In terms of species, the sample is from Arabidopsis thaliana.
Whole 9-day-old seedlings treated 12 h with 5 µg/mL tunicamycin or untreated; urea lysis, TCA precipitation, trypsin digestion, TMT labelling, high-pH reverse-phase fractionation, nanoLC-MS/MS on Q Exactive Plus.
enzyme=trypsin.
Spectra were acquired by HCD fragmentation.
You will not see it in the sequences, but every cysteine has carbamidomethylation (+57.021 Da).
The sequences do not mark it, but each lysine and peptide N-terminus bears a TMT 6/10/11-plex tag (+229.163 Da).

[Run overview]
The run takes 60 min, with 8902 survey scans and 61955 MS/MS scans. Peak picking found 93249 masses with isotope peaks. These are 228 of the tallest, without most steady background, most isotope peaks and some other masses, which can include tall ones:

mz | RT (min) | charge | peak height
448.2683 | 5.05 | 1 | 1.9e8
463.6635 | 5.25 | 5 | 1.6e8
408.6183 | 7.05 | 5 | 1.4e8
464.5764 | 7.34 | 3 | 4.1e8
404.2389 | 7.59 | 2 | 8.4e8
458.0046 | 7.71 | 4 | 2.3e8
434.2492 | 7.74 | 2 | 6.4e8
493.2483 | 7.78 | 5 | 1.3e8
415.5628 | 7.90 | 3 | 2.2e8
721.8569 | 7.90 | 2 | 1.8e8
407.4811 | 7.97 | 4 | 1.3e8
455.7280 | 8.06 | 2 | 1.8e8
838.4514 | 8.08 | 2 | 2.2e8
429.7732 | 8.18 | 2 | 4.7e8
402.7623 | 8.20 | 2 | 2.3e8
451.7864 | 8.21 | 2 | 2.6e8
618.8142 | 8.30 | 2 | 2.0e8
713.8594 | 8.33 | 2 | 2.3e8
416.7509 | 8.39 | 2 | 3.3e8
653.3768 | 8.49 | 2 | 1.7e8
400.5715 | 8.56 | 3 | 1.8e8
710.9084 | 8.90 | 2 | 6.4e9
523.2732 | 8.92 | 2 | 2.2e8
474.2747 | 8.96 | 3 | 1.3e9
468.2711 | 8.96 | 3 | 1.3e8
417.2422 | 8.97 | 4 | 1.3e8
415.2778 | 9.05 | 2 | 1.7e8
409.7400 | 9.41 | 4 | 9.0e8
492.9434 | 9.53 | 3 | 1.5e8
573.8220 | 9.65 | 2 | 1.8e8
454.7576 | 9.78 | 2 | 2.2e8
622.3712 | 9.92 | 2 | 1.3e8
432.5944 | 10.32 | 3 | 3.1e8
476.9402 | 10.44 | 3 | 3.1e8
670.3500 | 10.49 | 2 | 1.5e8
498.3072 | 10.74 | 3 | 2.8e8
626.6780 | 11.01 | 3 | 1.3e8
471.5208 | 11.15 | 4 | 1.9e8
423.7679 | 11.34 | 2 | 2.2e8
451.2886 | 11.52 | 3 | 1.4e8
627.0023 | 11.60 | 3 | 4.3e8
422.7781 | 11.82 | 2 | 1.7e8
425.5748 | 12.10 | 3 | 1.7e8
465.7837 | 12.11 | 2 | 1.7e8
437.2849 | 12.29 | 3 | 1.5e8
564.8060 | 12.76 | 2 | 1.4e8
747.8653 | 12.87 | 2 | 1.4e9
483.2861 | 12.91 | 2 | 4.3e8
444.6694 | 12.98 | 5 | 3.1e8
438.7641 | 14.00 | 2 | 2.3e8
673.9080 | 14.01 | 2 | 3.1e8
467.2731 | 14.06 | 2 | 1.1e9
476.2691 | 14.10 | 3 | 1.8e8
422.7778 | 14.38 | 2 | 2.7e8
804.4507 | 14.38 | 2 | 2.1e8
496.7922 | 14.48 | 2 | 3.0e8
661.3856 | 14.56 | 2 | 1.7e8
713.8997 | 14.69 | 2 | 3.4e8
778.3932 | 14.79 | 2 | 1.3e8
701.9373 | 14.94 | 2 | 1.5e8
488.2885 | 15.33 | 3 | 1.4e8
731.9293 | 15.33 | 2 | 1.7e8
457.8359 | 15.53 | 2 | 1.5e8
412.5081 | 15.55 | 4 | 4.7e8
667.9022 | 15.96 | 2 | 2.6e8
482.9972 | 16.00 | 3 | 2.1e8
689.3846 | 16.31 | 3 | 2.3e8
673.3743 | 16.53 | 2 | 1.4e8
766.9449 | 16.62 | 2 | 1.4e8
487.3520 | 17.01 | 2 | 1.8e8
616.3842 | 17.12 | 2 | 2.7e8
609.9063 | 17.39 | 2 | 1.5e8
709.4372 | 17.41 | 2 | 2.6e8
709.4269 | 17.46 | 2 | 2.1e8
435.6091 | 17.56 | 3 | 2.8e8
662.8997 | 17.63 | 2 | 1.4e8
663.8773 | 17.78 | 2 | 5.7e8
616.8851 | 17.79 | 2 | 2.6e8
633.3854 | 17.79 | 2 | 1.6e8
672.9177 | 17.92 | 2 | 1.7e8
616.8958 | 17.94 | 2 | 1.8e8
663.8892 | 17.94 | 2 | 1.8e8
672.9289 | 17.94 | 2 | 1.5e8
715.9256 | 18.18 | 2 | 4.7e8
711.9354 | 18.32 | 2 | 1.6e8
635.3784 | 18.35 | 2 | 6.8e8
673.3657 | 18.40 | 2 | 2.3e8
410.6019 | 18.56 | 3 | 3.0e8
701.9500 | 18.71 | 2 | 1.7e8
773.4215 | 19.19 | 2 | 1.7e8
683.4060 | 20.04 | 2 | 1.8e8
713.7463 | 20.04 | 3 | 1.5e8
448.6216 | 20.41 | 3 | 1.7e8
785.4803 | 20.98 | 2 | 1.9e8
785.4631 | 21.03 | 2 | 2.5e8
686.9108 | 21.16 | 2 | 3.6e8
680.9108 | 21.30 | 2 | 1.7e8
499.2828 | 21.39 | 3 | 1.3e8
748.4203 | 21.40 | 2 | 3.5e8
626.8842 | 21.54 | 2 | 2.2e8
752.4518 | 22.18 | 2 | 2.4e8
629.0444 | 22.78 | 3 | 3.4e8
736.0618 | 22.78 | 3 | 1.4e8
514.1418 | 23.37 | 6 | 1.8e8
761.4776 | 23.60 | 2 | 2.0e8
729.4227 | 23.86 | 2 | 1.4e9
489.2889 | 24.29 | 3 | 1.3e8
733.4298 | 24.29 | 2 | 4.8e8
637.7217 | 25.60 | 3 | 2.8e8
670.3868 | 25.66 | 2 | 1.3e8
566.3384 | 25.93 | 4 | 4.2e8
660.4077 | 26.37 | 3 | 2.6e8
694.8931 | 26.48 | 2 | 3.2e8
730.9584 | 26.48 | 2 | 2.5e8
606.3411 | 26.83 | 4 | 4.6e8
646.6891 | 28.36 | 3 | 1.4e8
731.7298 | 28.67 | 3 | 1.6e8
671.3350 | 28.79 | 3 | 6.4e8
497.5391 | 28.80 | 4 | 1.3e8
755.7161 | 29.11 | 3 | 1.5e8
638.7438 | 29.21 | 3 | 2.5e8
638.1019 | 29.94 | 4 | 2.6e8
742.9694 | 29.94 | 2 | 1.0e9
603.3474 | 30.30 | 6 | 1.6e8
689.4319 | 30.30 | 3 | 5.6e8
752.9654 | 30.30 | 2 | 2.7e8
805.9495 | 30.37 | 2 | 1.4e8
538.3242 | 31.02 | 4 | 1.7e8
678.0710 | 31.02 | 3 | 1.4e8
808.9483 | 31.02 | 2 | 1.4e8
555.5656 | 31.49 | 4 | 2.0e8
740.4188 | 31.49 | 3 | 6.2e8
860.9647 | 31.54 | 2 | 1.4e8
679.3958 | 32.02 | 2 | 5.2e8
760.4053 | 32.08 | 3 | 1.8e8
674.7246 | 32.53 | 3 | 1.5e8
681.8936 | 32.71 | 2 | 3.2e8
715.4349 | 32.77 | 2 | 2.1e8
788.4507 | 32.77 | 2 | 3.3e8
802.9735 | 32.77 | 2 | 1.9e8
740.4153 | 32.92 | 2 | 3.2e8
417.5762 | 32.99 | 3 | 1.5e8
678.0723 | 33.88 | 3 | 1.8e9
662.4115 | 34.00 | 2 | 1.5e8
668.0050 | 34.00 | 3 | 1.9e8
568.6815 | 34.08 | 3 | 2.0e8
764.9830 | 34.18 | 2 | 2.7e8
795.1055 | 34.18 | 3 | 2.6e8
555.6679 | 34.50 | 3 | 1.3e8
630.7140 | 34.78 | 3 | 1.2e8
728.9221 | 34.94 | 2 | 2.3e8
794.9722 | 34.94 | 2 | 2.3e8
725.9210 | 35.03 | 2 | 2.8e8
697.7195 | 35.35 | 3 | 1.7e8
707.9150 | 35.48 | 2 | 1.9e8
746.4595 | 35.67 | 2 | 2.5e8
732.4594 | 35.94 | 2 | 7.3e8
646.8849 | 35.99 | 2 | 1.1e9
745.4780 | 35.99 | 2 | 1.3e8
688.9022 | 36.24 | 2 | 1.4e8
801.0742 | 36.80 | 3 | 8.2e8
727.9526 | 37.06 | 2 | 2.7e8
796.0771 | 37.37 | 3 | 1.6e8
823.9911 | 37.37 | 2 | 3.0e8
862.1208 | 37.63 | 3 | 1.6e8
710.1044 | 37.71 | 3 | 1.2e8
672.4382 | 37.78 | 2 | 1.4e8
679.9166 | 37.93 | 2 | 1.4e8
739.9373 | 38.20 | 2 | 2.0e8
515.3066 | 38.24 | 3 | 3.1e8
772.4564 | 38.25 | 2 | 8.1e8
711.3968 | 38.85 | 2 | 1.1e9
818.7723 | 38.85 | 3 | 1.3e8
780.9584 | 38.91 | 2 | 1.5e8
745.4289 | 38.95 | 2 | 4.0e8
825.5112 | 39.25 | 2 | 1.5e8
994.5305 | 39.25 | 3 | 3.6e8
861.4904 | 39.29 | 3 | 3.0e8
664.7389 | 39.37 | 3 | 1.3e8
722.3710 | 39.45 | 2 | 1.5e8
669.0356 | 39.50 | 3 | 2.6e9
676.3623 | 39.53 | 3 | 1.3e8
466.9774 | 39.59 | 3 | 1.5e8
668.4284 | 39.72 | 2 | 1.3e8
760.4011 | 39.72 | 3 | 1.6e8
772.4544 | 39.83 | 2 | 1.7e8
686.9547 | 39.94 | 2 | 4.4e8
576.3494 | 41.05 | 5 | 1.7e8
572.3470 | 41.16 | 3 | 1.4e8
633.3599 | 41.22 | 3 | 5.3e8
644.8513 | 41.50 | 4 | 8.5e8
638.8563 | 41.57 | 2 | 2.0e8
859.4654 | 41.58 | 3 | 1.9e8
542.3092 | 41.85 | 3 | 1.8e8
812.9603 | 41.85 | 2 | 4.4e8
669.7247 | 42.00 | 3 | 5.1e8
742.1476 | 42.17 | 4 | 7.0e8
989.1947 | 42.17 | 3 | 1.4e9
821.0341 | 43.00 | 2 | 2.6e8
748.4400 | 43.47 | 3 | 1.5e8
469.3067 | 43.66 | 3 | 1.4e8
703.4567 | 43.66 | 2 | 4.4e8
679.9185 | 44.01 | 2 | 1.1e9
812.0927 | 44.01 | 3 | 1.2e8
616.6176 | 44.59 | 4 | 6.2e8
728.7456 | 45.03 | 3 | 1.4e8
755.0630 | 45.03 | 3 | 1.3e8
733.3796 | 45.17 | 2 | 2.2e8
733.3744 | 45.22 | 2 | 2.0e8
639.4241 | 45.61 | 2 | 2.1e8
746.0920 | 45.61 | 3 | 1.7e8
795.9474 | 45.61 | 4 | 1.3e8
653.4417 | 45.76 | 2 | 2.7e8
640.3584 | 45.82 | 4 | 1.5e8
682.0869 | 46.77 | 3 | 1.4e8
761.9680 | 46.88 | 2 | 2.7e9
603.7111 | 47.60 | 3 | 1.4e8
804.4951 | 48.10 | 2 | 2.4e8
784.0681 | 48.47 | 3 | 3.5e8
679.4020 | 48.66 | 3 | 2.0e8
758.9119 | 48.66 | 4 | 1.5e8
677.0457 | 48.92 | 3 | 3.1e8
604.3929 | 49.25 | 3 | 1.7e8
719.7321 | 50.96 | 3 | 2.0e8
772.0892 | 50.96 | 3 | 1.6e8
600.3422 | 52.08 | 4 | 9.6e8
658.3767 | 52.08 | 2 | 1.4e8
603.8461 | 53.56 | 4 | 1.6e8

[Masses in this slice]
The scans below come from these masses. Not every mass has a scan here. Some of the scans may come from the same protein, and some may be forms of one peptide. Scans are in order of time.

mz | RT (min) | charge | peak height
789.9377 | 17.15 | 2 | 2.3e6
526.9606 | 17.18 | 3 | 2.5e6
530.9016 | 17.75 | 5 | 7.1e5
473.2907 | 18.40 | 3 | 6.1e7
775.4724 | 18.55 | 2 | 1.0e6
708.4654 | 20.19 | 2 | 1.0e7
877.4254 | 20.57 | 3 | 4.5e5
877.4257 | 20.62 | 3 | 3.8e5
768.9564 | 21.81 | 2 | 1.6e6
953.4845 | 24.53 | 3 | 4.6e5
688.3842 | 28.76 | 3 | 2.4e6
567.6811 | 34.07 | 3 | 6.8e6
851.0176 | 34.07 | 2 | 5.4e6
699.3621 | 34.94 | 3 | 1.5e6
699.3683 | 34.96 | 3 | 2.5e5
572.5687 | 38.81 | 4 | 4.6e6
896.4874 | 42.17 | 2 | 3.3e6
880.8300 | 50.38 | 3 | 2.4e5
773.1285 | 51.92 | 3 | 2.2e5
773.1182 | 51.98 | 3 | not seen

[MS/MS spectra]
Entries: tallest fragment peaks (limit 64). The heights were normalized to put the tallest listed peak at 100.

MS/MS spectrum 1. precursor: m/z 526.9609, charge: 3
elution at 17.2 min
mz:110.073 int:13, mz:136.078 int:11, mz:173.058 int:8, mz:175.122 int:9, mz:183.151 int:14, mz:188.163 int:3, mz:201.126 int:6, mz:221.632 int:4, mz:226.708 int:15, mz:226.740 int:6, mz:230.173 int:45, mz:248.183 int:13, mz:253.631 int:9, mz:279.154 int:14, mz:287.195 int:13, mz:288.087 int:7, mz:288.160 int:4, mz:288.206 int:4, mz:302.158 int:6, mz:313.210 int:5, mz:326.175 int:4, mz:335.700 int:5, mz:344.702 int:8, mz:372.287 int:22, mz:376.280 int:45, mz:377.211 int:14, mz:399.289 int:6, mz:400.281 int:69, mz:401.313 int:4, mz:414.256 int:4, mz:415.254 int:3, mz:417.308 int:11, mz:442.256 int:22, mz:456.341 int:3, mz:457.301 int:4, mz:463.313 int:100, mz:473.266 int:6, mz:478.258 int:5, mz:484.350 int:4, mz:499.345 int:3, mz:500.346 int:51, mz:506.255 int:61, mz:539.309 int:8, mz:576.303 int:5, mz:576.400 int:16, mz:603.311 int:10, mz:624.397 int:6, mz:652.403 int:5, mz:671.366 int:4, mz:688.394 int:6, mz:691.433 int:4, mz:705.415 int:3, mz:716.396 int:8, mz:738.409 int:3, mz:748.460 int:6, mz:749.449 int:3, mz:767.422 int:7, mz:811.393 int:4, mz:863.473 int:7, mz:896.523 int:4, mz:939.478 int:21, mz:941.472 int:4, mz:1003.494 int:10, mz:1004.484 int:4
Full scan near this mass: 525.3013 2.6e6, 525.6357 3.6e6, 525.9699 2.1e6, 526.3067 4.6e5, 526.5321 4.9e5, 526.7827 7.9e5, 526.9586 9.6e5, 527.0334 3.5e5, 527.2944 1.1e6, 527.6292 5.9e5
Peptide matches: {"M[Oxidation]EPIDGDLSK": "99%"}
Fragment ions: [(376.280, "y1"), (463.313, "y2"), (576.400, "y3"), (691.433, "y4"), (748.460, "y5"), (863.473, "y6"), (377.211, "b1"), (506.255, "b2"), (603.311, "b3"), (716.396, "b4"), (442.256, "b2-CH4SO"), (539.309, "b3-CH4SO"), (652.403, "b4-CH4SO"), (767.422, "b5-CH4SO"), (939.478, "b7-CH4SO"), (478.258, "a2"), (688.394, "a4"), (288.087, "internal DGD"), (326.175, "internal PID"), (230.173, "cleaved tag")]

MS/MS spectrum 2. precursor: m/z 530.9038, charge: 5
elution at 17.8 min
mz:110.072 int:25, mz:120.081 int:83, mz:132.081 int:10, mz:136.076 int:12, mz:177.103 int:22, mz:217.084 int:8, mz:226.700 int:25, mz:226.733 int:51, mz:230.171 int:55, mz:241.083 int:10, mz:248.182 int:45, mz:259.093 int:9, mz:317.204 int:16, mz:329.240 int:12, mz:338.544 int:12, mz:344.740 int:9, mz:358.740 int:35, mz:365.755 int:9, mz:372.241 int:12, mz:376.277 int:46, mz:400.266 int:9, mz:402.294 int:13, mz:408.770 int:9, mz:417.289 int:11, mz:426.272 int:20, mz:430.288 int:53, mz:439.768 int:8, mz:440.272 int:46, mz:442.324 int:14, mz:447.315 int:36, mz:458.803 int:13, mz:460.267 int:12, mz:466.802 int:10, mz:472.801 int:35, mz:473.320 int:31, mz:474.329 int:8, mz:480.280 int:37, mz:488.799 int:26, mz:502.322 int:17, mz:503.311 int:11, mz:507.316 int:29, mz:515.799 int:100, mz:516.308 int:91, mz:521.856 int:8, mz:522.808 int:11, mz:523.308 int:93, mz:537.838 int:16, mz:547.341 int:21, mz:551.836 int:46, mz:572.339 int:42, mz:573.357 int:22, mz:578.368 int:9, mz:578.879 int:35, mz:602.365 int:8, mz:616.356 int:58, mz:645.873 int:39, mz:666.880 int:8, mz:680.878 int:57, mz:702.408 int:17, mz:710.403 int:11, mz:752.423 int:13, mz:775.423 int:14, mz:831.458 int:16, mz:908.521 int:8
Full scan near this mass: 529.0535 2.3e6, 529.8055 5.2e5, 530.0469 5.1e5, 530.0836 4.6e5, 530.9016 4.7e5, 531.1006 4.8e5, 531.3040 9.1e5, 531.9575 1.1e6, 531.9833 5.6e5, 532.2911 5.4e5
Peptide matches: {"KAASQSAEEFLASENRPK": "99%"}
Fragment ions: [(376.277, "y1"), (372.241, "y4(2+)"), (480.280, "y6(2+)"), (515.799, "y7(2+)"), (572.339, "y8(2+)"), (645.873, "y9(2+)"), (710.403, "y10(2+)"), (408.770, "b4(2+)"), (472.801, "b5(2+)"), (551.836, "b7(2+)"), (616.356, "b8(2+)"), (680.878, "b9(2+)"), (507.316, "b6-H2O(2+)"), (217.084, "internal SE"), (241.083, "internal EE-H2O"), (259.093, "internal EE"), (120.081, "imm F"), (230.171, "cleaved tag"), (516.308, "y7(2+) isotope")]

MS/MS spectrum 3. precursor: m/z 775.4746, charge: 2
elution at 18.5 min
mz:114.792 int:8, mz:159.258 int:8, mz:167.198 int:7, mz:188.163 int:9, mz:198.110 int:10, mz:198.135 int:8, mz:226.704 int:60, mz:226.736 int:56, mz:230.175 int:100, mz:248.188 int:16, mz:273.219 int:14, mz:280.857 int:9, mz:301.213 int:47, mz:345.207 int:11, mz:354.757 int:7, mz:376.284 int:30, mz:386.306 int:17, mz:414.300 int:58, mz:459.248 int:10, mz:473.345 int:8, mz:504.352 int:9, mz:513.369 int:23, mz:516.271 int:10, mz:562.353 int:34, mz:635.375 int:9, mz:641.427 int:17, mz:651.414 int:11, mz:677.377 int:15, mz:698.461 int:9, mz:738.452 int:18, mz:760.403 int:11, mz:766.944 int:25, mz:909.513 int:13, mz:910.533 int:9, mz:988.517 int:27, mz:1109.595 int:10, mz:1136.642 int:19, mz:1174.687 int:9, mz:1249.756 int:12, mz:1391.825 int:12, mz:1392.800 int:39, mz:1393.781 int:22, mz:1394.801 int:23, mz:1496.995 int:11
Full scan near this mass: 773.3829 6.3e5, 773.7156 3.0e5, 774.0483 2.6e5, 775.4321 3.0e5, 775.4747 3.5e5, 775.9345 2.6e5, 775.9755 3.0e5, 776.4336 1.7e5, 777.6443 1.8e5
Peptide matches: {"AIVQGNSFQK": "99%"}
Fragment ions: [(376.284, "y1"), (504.352, "y2"), (651.414, "y3"), (738.452, "y4"), (909.513, "y6"), (1136.642, "y8"), (1249.756, "y9"), (301.213, "b1"), (414.300, "b2"), (513.369, "b3"), (641.427, "b4"), (698.461, "b5"), (1174.687, "b9"), (273.219, "a1"), (386.306, "a2"), (766.944, "precursor-NH3(2+)"), (230.175, "cleaved tag")]

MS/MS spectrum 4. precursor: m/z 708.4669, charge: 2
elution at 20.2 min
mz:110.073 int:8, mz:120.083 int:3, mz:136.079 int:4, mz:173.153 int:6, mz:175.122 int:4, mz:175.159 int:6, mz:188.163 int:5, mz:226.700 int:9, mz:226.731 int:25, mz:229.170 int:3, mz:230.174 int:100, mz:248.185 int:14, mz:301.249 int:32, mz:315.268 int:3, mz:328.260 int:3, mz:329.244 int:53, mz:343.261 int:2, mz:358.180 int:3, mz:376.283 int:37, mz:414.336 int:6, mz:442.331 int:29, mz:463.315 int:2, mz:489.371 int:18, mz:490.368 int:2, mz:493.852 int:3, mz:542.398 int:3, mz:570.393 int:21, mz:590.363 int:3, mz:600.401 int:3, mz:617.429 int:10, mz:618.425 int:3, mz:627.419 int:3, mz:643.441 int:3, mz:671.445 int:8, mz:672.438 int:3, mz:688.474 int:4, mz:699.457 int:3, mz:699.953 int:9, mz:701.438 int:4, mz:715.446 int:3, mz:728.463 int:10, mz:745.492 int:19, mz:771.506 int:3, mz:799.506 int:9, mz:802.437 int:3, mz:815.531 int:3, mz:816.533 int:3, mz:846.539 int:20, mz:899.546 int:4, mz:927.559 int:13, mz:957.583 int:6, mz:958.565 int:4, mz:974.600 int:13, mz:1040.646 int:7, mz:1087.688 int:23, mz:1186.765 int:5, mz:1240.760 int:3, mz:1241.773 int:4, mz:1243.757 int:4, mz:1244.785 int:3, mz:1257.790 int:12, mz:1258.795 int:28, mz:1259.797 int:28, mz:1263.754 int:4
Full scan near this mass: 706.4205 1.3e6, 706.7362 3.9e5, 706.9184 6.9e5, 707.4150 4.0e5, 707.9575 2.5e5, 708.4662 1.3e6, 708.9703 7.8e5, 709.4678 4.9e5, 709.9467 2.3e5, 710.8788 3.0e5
Peptide matches: {"VIQTGAQLK": "99%"}
Fragment ions: [(376.283, "y1"), (489.371, "y2"), (617.429, "y3"), (688.474, "y4"), (745.492, "y5"), (846.539, "y6"), (974.600, "y7"), (1087.688, "y8"), (329.244, "b1"), (442.331, "b2"), (570.393, "b3"), (671.445, "b4"), (728.463, "b5"), (799.506, "b6"), (927.559, "b7"), (1040.646, "b8"), (600.401, "y3-NH3"), (957.583, "y7-NH3"), (301.249, "a1"), (414.336, "a2"), (542.398, "a3"), (643.441, "a4"), (771.506, "a6"), (699.457, "precursor-H2O(2+)"), (699.953, "precursor-NH3(2+)"), (358.180, "internal QTGA"), (230.174, "cleaved tag"), (490.368, "y2 isotope"), (618.425, "y3 isotope"), (672.438, "b4 isotope")]

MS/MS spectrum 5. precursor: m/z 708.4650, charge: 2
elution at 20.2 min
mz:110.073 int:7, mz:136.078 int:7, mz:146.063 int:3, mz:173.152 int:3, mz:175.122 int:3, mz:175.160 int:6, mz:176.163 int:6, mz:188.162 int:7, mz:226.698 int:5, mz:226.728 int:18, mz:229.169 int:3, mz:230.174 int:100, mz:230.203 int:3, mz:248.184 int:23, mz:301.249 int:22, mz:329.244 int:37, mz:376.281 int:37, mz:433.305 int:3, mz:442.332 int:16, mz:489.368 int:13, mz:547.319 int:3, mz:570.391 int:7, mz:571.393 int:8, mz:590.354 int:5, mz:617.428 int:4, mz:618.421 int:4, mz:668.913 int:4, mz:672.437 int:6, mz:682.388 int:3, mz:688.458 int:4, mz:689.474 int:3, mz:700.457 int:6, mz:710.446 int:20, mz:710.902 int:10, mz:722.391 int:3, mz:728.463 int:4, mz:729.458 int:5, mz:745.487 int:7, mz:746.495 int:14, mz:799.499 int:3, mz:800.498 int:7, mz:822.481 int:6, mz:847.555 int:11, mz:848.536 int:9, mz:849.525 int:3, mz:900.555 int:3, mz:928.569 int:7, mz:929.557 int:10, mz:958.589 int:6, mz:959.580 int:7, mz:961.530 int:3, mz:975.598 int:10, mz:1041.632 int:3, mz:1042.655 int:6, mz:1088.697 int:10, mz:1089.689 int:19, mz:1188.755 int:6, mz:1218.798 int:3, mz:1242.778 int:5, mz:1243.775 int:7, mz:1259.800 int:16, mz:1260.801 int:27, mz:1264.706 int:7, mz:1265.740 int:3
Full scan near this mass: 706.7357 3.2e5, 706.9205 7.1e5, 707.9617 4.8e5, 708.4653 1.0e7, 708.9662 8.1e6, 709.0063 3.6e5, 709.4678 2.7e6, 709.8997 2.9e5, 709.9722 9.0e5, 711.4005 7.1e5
The same precursor as scan 4 and at about the same time. Shared peaks include scan 4's b2, b3, b5, b6, y1, y2, y3 and y5.
Peptide matches: {"VIQTGAQLK": "99%"}
Fragment ions: [(376.281, "y1"), (489.368, "y2"), (617.428, "y3"), (688.458, "y4"), (745.487, "y5"), (329.244, "b1"), (442.332, "b2"), (570.391, "b3"), (728.463, "b5"), (799.499, "b6"), (710.446, "b5-H2O"), (301.249, "a1"), (700.457, "a5"), (230.174, "cleaved tag")]

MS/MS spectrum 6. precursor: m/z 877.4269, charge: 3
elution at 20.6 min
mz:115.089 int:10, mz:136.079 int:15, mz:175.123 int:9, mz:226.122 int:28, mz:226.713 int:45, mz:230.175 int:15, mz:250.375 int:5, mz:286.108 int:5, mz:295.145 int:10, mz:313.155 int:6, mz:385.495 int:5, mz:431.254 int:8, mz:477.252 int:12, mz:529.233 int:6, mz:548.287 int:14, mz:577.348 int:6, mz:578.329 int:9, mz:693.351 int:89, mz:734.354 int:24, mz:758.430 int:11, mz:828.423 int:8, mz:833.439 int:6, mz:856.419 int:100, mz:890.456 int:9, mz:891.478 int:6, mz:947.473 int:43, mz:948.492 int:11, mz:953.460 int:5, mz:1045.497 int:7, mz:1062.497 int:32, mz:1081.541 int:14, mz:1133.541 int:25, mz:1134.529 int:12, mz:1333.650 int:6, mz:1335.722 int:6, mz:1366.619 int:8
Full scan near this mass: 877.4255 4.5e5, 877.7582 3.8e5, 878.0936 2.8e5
Peptide matches: {"SNFDYPQSESLAN[Deamidated]GGVGEAGGTSR": "99%"}
Fragment ions: [(175.123, "y1"), (477.252, "y5"), (548.287, "y6"), (734.354, "y8"), (833.439, "y9"), (890.456, "y10"), (947.473, "y11"), (1062.497, "y12"), (1133.541, "y13"), (1333.650, "y15"), (431.254, "b2"), (578.329, "b3"), (693.351, "b4"), (856.419, "b5"), (953.460, "b6"), (1081.541, "b7"), (1045.497, "y12-NH3"), (1366.619, "b10-H2O"), (828.423, "a5"), (226.122, "internal PQ"), (295.145, "internal PQS-H2O"), (313.155, "internal PQS"), (529.233, "internal PQSES"), (136.079, "imm Y"), (230.175, "cleaved tag"), (948.492, "y11 isotope"), (1134.529, "y13 isotope")]

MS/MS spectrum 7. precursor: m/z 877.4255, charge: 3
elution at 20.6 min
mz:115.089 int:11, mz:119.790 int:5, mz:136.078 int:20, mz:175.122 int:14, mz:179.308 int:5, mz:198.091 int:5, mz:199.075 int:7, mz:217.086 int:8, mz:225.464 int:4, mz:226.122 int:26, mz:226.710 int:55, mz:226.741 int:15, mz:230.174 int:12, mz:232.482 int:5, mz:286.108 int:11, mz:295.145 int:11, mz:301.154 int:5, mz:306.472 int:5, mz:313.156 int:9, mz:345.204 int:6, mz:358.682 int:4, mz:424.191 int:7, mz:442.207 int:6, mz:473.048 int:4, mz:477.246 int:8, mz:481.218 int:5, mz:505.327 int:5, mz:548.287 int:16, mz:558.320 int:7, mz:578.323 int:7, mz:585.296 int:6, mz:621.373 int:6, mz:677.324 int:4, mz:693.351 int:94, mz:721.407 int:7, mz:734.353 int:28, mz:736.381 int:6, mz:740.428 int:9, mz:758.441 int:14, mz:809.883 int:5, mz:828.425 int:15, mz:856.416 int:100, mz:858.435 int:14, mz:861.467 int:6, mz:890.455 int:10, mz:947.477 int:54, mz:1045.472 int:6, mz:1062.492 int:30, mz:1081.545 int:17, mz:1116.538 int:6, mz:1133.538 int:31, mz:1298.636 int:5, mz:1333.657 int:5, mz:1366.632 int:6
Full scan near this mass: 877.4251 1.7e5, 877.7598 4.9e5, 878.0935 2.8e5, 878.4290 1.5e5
The same precursor as scan 6 and at about the same time. Recurring here: scan 6's y5, y6, y8, y10, y11, y12, y13 and y15.
Peptide matches: {"SNFDYPQSESLAN[Deamidated]GGVGEAGGTSR": "99%"}
Fragment ions: [(175.122, "y1"), (477.246, "y5"), (548.287, "y6"), (677.324, "y7"), (734.353, "y8"), (890.455, "y10"), (947.477, "y11"), (1062.492, "y12"), (1133.538, "y13"), (1333.657, "y15"), (578.323, "b3"), (693.351, "b4"), (856.416, "b5"), (1081.545, "b7"), (358.682, "y8-H2O(2+)"), (1045.472, "y12-NH3"), (1366.632, "b10-H2O"), (828.425, "a5"), (199.075, "internal SE-H2O"), (217.086, "internal SE"), (226.122, "internal PQ"), (295.145, "internal PQS-H2O"), (313.156, "internal PQS"), (442.207, "internal PQSE"), (136.078, "imm Y"), (230.174, "cleaved tag")]

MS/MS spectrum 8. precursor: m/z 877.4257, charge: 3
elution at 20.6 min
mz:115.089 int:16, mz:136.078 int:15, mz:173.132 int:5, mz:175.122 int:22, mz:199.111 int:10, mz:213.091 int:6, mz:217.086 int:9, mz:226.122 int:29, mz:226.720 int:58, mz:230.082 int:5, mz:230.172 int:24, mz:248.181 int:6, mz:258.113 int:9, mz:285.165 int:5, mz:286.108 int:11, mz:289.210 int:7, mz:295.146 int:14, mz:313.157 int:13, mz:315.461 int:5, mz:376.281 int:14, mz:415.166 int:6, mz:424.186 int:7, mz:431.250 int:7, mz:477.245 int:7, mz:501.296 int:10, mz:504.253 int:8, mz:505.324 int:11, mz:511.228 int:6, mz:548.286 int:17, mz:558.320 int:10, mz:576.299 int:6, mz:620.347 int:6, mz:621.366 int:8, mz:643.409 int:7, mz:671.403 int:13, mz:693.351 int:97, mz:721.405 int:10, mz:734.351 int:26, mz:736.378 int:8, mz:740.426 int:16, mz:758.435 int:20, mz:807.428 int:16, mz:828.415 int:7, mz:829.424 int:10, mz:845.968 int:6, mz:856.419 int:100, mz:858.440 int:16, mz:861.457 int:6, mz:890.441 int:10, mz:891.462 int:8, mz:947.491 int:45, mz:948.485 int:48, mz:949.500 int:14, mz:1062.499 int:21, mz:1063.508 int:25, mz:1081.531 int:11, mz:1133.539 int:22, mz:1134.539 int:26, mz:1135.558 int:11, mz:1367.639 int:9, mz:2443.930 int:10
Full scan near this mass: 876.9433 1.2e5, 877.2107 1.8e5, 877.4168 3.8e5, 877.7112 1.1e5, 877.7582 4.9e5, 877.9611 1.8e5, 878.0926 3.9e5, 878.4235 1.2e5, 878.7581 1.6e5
Same precursor as scan 7 and at about the same time. The peaks in common include that scan's b7, y1, y5, y6, y8, y10, y12 and y13.
Peptide matches: {"SNFDYPQSESLAN[Deamidated]GGVGEAGGTSR": "90%"}
Fragment ions: [(175.122, "y1"), (477.245, "y5"), (548.286, "y6"), (734.351, "y8"), (890.441, "y10"), (1062.499, "y12"), (1133.539, "y13"), (431.250, "b2"), (693.351, "b4"), (856.419, "b5"), (1081.531, "b7"), (1063.508, "b7-H2O"), (1367.639, "b10-NH3"), (289.210, "a1"), (828.415, "a5"), (217.086, "internal SE"), (226.122, "internal PQ"), (230.082, "internal N[Deamidated]GG"), (258.113, "internal GEA"), (295.146, "internal PQS-H2O"), (313.157, "internal PQS"), (136.078, "imm Y"), (230.172, "cleaved tag"), (1134.539, "y13 isotope"), (1135.558, "y13 2nd isotope")]

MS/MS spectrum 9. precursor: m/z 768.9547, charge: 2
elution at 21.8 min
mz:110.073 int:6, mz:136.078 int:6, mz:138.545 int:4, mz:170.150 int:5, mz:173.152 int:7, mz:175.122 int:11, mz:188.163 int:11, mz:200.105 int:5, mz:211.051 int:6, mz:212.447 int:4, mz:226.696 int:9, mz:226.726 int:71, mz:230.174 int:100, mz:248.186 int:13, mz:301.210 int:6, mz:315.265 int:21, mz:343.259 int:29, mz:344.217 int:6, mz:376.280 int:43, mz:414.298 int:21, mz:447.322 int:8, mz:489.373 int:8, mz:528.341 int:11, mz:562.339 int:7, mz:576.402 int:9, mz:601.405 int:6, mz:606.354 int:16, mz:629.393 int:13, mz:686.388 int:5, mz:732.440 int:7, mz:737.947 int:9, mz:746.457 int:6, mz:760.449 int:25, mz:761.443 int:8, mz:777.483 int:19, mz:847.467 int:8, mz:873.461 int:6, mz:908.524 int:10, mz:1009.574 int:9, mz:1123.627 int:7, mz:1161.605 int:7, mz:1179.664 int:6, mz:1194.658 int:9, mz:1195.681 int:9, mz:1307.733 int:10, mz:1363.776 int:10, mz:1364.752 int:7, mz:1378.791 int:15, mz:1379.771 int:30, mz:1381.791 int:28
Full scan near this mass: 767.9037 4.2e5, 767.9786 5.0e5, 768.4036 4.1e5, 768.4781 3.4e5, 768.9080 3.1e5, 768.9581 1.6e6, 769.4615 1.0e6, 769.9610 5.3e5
Peptide matches: {"LANTMSNSLK": "99%"}
Fragment ions: [(376.280, "y1"), (489.373, "y2"), (576.402, "y3"), (777.483, "y5"), (908.524, "y6"), (1009.574, "y7"), (1123.627, "y8"), (1194.658, "y9"), (343.259, "b1"), (414.298, "b2"), (528.341, "b3"), (629.393, "b4"), (760.449, "b5"), (847.467, "b6"), (315.265, "a1"), (601.405, "a4"), (732.440, "a5"), (230.174, "cleaved tag"), (761.443, "b5 isotope"), (1195.681, "y9 isotope")]

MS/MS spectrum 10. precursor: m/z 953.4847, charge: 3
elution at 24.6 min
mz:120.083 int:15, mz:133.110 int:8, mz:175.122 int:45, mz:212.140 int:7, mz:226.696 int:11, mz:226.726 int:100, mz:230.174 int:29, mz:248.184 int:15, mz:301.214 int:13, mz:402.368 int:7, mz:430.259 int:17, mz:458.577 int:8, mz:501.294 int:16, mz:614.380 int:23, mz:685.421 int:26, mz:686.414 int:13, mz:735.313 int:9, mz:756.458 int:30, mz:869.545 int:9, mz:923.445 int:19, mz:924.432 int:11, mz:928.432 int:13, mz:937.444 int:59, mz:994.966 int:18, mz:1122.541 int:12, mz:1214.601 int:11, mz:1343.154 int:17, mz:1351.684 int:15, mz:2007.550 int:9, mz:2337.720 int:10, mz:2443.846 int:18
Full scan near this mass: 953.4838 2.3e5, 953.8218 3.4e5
Peptide matches: {"AEALAALN[Deamidated]SAFNSSSNRPAYSSQDR via the M+1 peak": "80%"}
Fragment ions: [(175.122, "y1"), (923.445, "y8"), (937.444, "y17(2+)"), (994.966, "y18(2+)"), (1122.541, "y21(2+)"), (1214.601, "y23(2+)"), (301.214, "b1"), (430.259, "b2"), (501.294, "b3"), (614.380, "b4"), (685.421, "b5"), (756.458, "b6"), (869.545, "b7"), (928.432, "y17-H2O(2+)"), (120.083, "imm F"), (230.174, "cleaved tag"), (686.414, "b5 isotope")]

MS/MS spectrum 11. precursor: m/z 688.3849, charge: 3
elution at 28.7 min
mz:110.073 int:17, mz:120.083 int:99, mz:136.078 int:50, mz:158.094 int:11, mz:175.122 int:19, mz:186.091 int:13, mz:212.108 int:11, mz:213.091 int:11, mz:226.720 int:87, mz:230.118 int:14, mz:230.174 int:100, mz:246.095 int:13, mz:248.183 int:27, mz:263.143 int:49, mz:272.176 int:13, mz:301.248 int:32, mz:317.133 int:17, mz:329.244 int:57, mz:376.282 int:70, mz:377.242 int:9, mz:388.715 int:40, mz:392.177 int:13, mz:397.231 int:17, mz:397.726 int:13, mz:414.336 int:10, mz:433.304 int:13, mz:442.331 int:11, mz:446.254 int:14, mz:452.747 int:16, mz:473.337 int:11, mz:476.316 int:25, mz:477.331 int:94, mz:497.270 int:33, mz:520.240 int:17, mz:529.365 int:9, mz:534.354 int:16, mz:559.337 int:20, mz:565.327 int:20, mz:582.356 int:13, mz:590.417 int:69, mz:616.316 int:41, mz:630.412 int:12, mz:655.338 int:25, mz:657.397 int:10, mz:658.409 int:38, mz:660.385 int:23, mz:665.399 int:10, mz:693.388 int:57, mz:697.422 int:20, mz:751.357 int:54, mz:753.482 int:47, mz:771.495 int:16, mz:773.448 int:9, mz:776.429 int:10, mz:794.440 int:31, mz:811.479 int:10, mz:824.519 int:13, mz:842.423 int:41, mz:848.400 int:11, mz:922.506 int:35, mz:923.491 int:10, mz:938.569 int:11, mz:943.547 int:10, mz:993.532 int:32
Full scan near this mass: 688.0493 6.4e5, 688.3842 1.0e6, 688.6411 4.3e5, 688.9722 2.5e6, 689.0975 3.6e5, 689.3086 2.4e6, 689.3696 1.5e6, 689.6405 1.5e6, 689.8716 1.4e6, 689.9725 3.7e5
Peptide matches: {"FTSQTQAMNAYITK via the M+1 peak": "99%"}
Fragment ions: [(376.282, "y1"), (477.331, "y2"), (590.417, "y3"), (753.482, "y4"), (824.519, "y5"), (938.569, "y6"), (377.242, "b1"), (565.327, "b3"), (693.388, "b4"), (794.440, "b5"), (922.506, "b6"), (993.532, "b7"), (776.429, "b5-H2O"), (665.399, "a4"), (317.133, "internal AMN"), (120.083, "imm F"), (136.078, "imm Y"), (230.174, "cleaved tag")]

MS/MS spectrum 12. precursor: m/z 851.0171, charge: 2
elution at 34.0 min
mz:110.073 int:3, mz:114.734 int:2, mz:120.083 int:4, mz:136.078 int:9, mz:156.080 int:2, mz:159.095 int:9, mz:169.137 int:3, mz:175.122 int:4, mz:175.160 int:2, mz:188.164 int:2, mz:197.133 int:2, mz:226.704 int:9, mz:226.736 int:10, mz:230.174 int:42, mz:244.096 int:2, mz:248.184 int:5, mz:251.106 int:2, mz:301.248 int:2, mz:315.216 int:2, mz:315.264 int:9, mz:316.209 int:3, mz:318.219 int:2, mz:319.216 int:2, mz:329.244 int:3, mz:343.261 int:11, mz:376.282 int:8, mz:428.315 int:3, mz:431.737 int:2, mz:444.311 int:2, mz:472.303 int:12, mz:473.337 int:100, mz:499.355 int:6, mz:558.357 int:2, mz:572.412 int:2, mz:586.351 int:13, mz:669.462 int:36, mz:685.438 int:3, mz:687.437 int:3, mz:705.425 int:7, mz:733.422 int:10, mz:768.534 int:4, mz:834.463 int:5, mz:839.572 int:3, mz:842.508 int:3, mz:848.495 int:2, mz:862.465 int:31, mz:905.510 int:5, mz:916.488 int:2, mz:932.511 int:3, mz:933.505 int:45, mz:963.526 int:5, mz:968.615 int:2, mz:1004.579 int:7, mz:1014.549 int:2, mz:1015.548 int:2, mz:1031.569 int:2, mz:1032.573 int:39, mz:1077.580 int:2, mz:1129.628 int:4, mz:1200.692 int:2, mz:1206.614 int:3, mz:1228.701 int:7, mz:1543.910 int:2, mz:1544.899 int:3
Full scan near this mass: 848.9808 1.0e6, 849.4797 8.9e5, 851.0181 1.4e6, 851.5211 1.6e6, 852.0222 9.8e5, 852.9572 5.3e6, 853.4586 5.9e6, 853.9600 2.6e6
Peptide matches: {"IENFEAVPVPK": "99%"}
Fragment ions: [(376.282, "y1"), (473.337, "y2"), (572.412, "y3"), (669.462, "y4"), (768.534, "y5"), (839.572, "y6"), (968.615, "y7"), (343.261, "b1"), (472.303, "b2"), (586.351, "b3"), (733.422, "b4"), (862.465, "b5"), (933.505, "b6"), (1032.573, "b7"), (1129.628, "b8"), (1228.701, "b9"), (1015.548, "b7-NH3"), (315.264, "a1"), (444.311, "a2"), (705.425, "a4"), (834.463, "a5"), (905.510, "a6"), (1004.579, "a7"), (1200.692, "a9"), (842.508, "precursor-NH3(2+)"), (169.137, "internal VP-CO"), (197.133, "internal VP"), (244.096, "internal EN"), (120.083, "imm F"), (230.174, "cleaved tag")]

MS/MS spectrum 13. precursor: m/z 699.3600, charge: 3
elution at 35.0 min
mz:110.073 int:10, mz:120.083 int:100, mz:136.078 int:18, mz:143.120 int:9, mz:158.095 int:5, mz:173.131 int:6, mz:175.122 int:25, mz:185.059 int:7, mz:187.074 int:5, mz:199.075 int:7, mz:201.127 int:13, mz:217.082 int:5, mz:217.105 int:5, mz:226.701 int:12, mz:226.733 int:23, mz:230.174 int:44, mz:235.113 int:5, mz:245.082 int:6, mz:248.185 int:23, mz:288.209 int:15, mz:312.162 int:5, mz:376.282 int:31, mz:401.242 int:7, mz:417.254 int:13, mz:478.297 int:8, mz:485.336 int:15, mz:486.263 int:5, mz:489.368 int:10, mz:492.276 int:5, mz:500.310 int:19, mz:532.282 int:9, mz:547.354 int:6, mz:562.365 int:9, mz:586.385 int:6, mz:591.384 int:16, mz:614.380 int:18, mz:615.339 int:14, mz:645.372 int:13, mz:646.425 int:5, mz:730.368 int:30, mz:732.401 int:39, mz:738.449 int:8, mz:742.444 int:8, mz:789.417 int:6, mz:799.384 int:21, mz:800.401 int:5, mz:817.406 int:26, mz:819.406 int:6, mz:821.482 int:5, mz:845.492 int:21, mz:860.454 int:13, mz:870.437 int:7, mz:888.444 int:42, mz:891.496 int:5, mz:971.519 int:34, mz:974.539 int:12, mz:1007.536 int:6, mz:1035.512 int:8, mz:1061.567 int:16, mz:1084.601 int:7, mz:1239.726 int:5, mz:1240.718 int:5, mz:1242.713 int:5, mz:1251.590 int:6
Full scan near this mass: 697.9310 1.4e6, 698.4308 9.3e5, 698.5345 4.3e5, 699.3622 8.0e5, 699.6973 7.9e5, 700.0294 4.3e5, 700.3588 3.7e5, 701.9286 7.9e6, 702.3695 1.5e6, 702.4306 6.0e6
Peptide matches: {"GNVDDSAFSEISIDELR": "99%"}
Fragment ions: [(175.122, "y1"), (288.209, "y2"), (417.254, "y3"), (532.282, "y4"), (645.372, "y5"), (732.401, "y6"), (845.492, "y7"), (974.539, "y8"), (1061.567, "y9"), (401.242, "b2"), (500.310, "b3"), (615.339, "b4"), (730.368, "b5"), (817.406, "b6"), (888.444, "b7"), (1035.512, "b8"), (1251.590, "b10"), (158.095, "y1-NH3"), (870.437, "b7-H2O"), (789.417, "a6"), (860.454, "a7"), (173.131, "internal IS-CO"), (199.075, "internal SE-H2O"), (201.127, "internal IS"), (217.082, "internal SE"), (217.105, "internal FS-H2O"), (235.113, "internal FS"), (245.082, "internal DE"), (120.083, "imm F"), (230.174, "cleaved tag")]

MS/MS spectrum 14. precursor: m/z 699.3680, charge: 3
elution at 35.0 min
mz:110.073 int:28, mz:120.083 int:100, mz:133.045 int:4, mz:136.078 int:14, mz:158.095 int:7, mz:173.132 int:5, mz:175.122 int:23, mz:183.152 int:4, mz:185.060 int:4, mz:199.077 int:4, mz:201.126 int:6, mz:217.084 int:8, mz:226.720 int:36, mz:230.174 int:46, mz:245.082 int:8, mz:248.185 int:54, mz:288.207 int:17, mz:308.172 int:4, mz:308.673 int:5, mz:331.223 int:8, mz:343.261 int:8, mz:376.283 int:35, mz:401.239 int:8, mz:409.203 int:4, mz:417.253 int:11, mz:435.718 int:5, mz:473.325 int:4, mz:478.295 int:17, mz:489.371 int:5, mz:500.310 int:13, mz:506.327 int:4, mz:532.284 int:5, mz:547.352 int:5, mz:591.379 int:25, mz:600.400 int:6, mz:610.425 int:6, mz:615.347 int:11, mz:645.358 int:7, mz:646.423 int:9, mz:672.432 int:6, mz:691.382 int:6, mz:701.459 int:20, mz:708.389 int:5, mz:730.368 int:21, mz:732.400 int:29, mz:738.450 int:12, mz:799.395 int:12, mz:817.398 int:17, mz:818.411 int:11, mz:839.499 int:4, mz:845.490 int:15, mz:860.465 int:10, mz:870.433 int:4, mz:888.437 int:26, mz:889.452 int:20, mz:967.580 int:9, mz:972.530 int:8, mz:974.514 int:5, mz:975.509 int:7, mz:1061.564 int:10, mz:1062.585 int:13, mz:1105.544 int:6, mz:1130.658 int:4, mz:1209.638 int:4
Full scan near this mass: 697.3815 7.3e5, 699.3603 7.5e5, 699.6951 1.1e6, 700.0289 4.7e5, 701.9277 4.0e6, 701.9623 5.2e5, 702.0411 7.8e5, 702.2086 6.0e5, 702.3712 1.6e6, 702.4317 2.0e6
The same precursor as scan 13 and at about the same time. Shared peaks include scan 13's y1, y2, y3, y4, y5, y6, y7 and y9.
Peptide matches: {"GNVDDSAFSEISIDELR": "99%"}
Fragment ions: [(175.122, "y1"), (288.207, "y2"), (417.253, "y3"), (532.284, "y4"), (645.358, "y5"), (732.400, "y6"), (845.490, "y7"), (974.514, "y8"), (1061.564, "y9"), (401.239, "b2"), (500.310, "b3"), (615.347, "b4"), (730.368, "b5"), (817.398, "b6"), (888.437, "b7"), (158.095, "y1-NH3"), (799.395, "b6-H2O"), (870.433, "b7-H2O"), (120.083, "imm F"), (230.174, "cleaved tag"), (818.411, "b6 isotope"), (889.452, "b7 isotope"), (1062.585, "y9 isotope")]

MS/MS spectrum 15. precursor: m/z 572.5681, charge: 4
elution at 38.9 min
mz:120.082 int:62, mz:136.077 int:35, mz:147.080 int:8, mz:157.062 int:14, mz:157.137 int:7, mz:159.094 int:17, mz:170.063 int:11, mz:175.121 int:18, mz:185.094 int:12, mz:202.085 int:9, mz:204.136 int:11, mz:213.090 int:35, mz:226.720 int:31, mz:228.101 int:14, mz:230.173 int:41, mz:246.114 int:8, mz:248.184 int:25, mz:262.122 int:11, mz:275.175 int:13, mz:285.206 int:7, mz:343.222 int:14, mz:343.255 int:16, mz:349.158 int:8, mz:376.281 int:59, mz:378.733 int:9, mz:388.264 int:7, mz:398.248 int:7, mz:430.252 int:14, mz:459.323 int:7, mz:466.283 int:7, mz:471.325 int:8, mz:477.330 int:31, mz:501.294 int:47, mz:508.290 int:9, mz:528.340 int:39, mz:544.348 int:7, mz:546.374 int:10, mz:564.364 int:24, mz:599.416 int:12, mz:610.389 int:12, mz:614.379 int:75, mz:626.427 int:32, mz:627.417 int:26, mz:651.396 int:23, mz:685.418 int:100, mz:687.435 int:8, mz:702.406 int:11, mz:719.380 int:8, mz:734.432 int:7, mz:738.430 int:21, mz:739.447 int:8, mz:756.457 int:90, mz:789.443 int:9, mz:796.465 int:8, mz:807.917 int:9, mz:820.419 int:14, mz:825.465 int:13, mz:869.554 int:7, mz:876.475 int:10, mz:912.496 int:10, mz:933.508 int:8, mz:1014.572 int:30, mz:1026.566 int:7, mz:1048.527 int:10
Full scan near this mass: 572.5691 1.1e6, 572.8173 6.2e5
Peptide matches: {"AEALAALSSAFNSSSSSTK": "99%"}
Fragment ions: [(376.281, "y1"), (477.330, "y2"), (564.364, "y3"), (651.396, "y4"), (738.430, "y5"), (825.465, "y6"), (912.496, "y7"), (430.252, "b2"), (501.294, "b3"), (614.379, "b4"), (685.418, "b5"), (756.457, "b6"), (459.323, "y2-H2O"), (202.085, "internal NS"), (228.101, "internal SSA-H2O"), (246.114, "internal SSA"), (262.122, "internal FN"), (349.158, "internal FNS"), (120.082, "imm F"), (230.173, "cleaved tag")]

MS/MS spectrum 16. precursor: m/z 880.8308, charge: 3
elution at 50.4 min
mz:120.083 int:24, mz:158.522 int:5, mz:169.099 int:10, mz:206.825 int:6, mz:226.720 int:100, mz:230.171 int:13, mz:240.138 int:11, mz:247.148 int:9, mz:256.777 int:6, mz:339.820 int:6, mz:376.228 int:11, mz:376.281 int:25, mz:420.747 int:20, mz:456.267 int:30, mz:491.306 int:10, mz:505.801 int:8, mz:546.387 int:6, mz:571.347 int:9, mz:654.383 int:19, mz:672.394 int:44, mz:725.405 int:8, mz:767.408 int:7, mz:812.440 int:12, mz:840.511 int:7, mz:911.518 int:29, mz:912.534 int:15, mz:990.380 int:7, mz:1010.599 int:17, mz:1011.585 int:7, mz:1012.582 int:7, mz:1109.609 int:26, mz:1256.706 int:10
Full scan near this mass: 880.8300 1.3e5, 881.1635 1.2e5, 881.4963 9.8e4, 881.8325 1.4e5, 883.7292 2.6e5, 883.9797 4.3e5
Peptide matches: {"GGNLTPAAVFVQFPSLSAYDK": "99%"}
Fragment ions: [(376.281, "y1"), (491.306, "y2"), (654.383, "y3"), (725.405, "y4"), (812.440, "y5"), (1012.582, "y7"), (1109.609, "y8"), (571.347, "b4"), (672.394, "b5"), (840.511, "b7"), (911.518, "b8"), (1010.599, "b9"), (1256.706, "b11"), (169.099, "internal PA"), (240.138, "internal PAA"), (247.148, "internal VF"), (120.083, "imm F"), (230.171, "cleaved tag"), (912.534, "b8 isotope"), (1011.585, "b9 isotope")]

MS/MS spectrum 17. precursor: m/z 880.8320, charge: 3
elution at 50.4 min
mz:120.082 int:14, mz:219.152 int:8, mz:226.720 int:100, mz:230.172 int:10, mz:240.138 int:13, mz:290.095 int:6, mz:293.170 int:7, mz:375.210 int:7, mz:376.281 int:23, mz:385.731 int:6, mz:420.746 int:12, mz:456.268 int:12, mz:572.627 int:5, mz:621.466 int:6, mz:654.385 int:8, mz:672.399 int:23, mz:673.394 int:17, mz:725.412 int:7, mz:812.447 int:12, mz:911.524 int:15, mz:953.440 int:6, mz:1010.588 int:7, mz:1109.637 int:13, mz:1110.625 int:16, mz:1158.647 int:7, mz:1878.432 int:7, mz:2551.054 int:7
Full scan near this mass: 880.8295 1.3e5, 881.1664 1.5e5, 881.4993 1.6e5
Same precursor as scan 16 and at about the same time. Recurring here: scan 16's b5, b8, b9, y1, y3, y4 and y5.
Peptide matches: {"GGNLTPAAVFVQFPSLSAYDK": "90%"}
Fragment ions: [(376.281, "y1"), (654.385, "y3"), (725.412, "y4"), (812.447, "y5"), (1109.637, "y8"), (672.399, "b5"), (911.524, "b8"), (1010.588, "b9"), (240.138, "internal PAA"), (375.210, "internal FVQ"), (120.082, "imm F"), (230.172, "cleaved tag"), (673.394, "b5 isotope"), (1110.625, "y8 isotope")]

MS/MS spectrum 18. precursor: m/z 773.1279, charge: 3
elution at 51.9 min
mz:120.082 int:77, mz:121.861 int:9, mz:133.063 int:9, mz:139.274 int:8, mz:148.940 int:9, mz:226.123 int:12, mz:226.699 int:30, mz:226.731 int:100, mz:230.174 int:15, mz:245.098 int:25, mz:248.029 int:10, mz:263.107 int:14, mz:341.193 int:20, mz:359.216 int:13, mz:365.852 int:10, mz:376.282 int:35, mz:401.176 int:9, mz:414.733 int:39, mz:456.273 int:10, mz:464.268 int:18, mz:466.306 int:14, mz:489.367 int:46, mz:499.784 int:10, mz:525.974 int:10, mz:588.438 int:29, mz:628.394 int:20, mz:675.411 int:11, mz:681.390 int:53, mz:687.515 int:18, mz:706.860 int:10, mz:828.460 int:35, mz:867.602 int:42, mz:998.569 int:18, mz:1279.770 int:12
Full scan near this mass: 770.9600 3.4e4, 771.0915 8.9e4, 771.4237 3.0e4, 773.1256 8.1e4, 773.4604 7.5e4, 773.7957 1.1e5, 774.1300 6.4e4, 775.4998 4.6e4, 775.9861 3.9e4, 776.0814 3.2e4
Peptide matches: {"EPPQFVALFQPM[Oxidation]VVLK": "99%"}
Fragment ions: [(376.282, "y1"), (489.367, "y2"), (588.438, "y3"), (687.515, "y4"), (466.306, "y6(2+)"), (359.216, "b1"), (456.273, "b2"), (681.390, "b4"), (828.460, "b5"), (998.569, "b7"), (867.602, "y6-CH4SO"), (226.123, "internal PQ"), (245.098, "internal PM[Oxidation]"), (120.082, "imm F"), (230.174, "cleaved tag")]

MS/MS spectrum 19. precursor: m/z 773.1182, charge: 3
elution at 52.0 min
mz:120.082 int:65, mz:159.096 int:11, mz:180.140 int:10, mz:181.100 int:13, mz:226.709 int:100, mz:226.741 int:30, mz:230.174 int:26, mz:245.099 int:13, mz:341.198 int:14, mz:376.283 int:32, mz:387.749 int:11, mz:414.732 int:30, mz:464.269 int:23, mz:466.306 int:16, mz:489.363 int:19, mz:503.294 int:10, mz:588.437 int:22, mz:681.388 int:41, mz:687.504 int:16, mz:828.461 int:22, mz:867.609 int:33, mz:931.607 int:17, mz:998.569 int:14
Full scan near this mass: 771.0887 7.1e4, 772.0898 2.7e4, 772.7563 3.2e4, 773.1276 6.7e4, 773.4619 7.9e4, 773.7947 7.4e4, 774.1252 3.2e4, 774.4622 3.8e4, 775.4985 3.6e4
Same precursor as scan 18 and at about the same time. Recurring here: that scan's b4, b5, b7, y1, y2, y3, y4 and y6(2+).
Peptide matches: {"EPPQFVALFQPM[Oxidation]VVLK": "90%"}
Fragment ions: [(376.283, "y1"), (489.363, "y2"), (588.437, "y3"), (687.504, "y4"), (931.607, "y6"), (466.306, "y6(2+)"), (681.388, "b4"), (828.461, "b5"), (998.569, "b7"), (867.609, "y6-CH4SO"), (245.099, "internal PM[Oxidation]"), (120.082, "imm F"), (230.174, "cleaved tag")]

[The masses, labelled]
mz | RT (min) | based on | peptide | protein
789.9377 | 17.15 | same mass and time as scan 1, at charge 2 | M[Oxidation]EPIDGDLSK | VLN2
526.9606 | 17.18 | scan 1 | M[Oxidation]EPIDGDLSK | VLN2
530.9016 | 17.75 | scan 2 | KAASQSAEEFLASENRPK | VLN2
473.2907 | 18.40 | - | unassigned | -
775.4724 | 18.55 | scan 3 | AIVQGNSFQK | VLN2
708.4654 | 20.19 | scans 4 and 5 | VIQTGAQLK | hypothetical protein (A0A7G2FCF7)
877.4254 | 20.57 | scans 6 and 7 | SNFDYPQSESLAN[Deamidated]GGVGEAGGTSR | hypothetical protein (A0A7G2FCF7)
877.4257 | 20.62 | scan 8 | SNFDYPQSESLAN[Deamidated]GGVGEAGGTSR | hypothetical protein (A0A7G2FCF7)
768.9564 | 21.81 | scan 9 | LANTMSNSLK | VLN2
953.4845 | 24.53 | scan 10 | AEALAALN[Deamidated]SAFNSSSNRPAYSSQDR via the M+1 peak (uncertain) | VLN2, if the peptide is right
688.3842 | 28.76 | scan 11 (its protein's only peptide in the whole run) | FTSQTQAMNAYITK via the M+1 peak | RRM domain-containing protein (A0A178UQM0) (rests on one peptide)
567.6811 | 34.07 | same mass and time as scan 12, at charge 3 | IENFEAVPVPK | VLN2
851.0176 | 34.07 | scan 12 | IENFEAVPVPK | VLN2
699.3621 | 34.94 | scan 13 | GNVDDSAFSEISIDELR | hypothetical protein (A0A7G2FCF7)
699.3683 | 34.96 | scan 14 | GNVDDSAFSEISIDELR | hypothetical protein (A0A7G2FCF7)
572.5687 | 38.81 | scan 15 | AEALAALSSAFNSSSSSTK | VLN2
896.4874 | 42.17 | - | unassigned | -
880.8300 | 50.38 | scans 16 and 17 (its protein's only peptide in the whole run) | GGNLTPAAVFVQFPSLSAYDK | RRM domain-containing protein (A0A178UQM0) (rests on one peptide)
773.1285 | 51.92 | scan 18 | EPPQFVALFQPM[Oxidation]VVLK | VLN2
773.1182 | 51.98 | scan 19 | EPPQFVALFQPM[Oxidation]VVLK | VLN2

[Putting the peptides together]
- Scans 1, 2, 3, 9, 12, 15, 18 and 19: 7 peptides of Villin-2 (VLN2, O81644). These scans cover residues 24-34, 262-271, 302-319, 455-464, 477-492, 722-731 and 794-812 of its 976 residues. Scan 10 may belong here too.
- Scans 4, 5, 6, 7, 8, 13 and 14: 3 peptides of hypothetical protein (AT9943_LOCUS18356, A0A7G2FCF7). These scans cover residues 180-188, 360-383 and 575-591 of its 803 residues.
- Scans 11, 16 and 17: 2 peptides of RRM domain-containing protein (At5g02740, A0A178UQM0). These scans cover residues 99-119 and 199-212 of its 228 residues.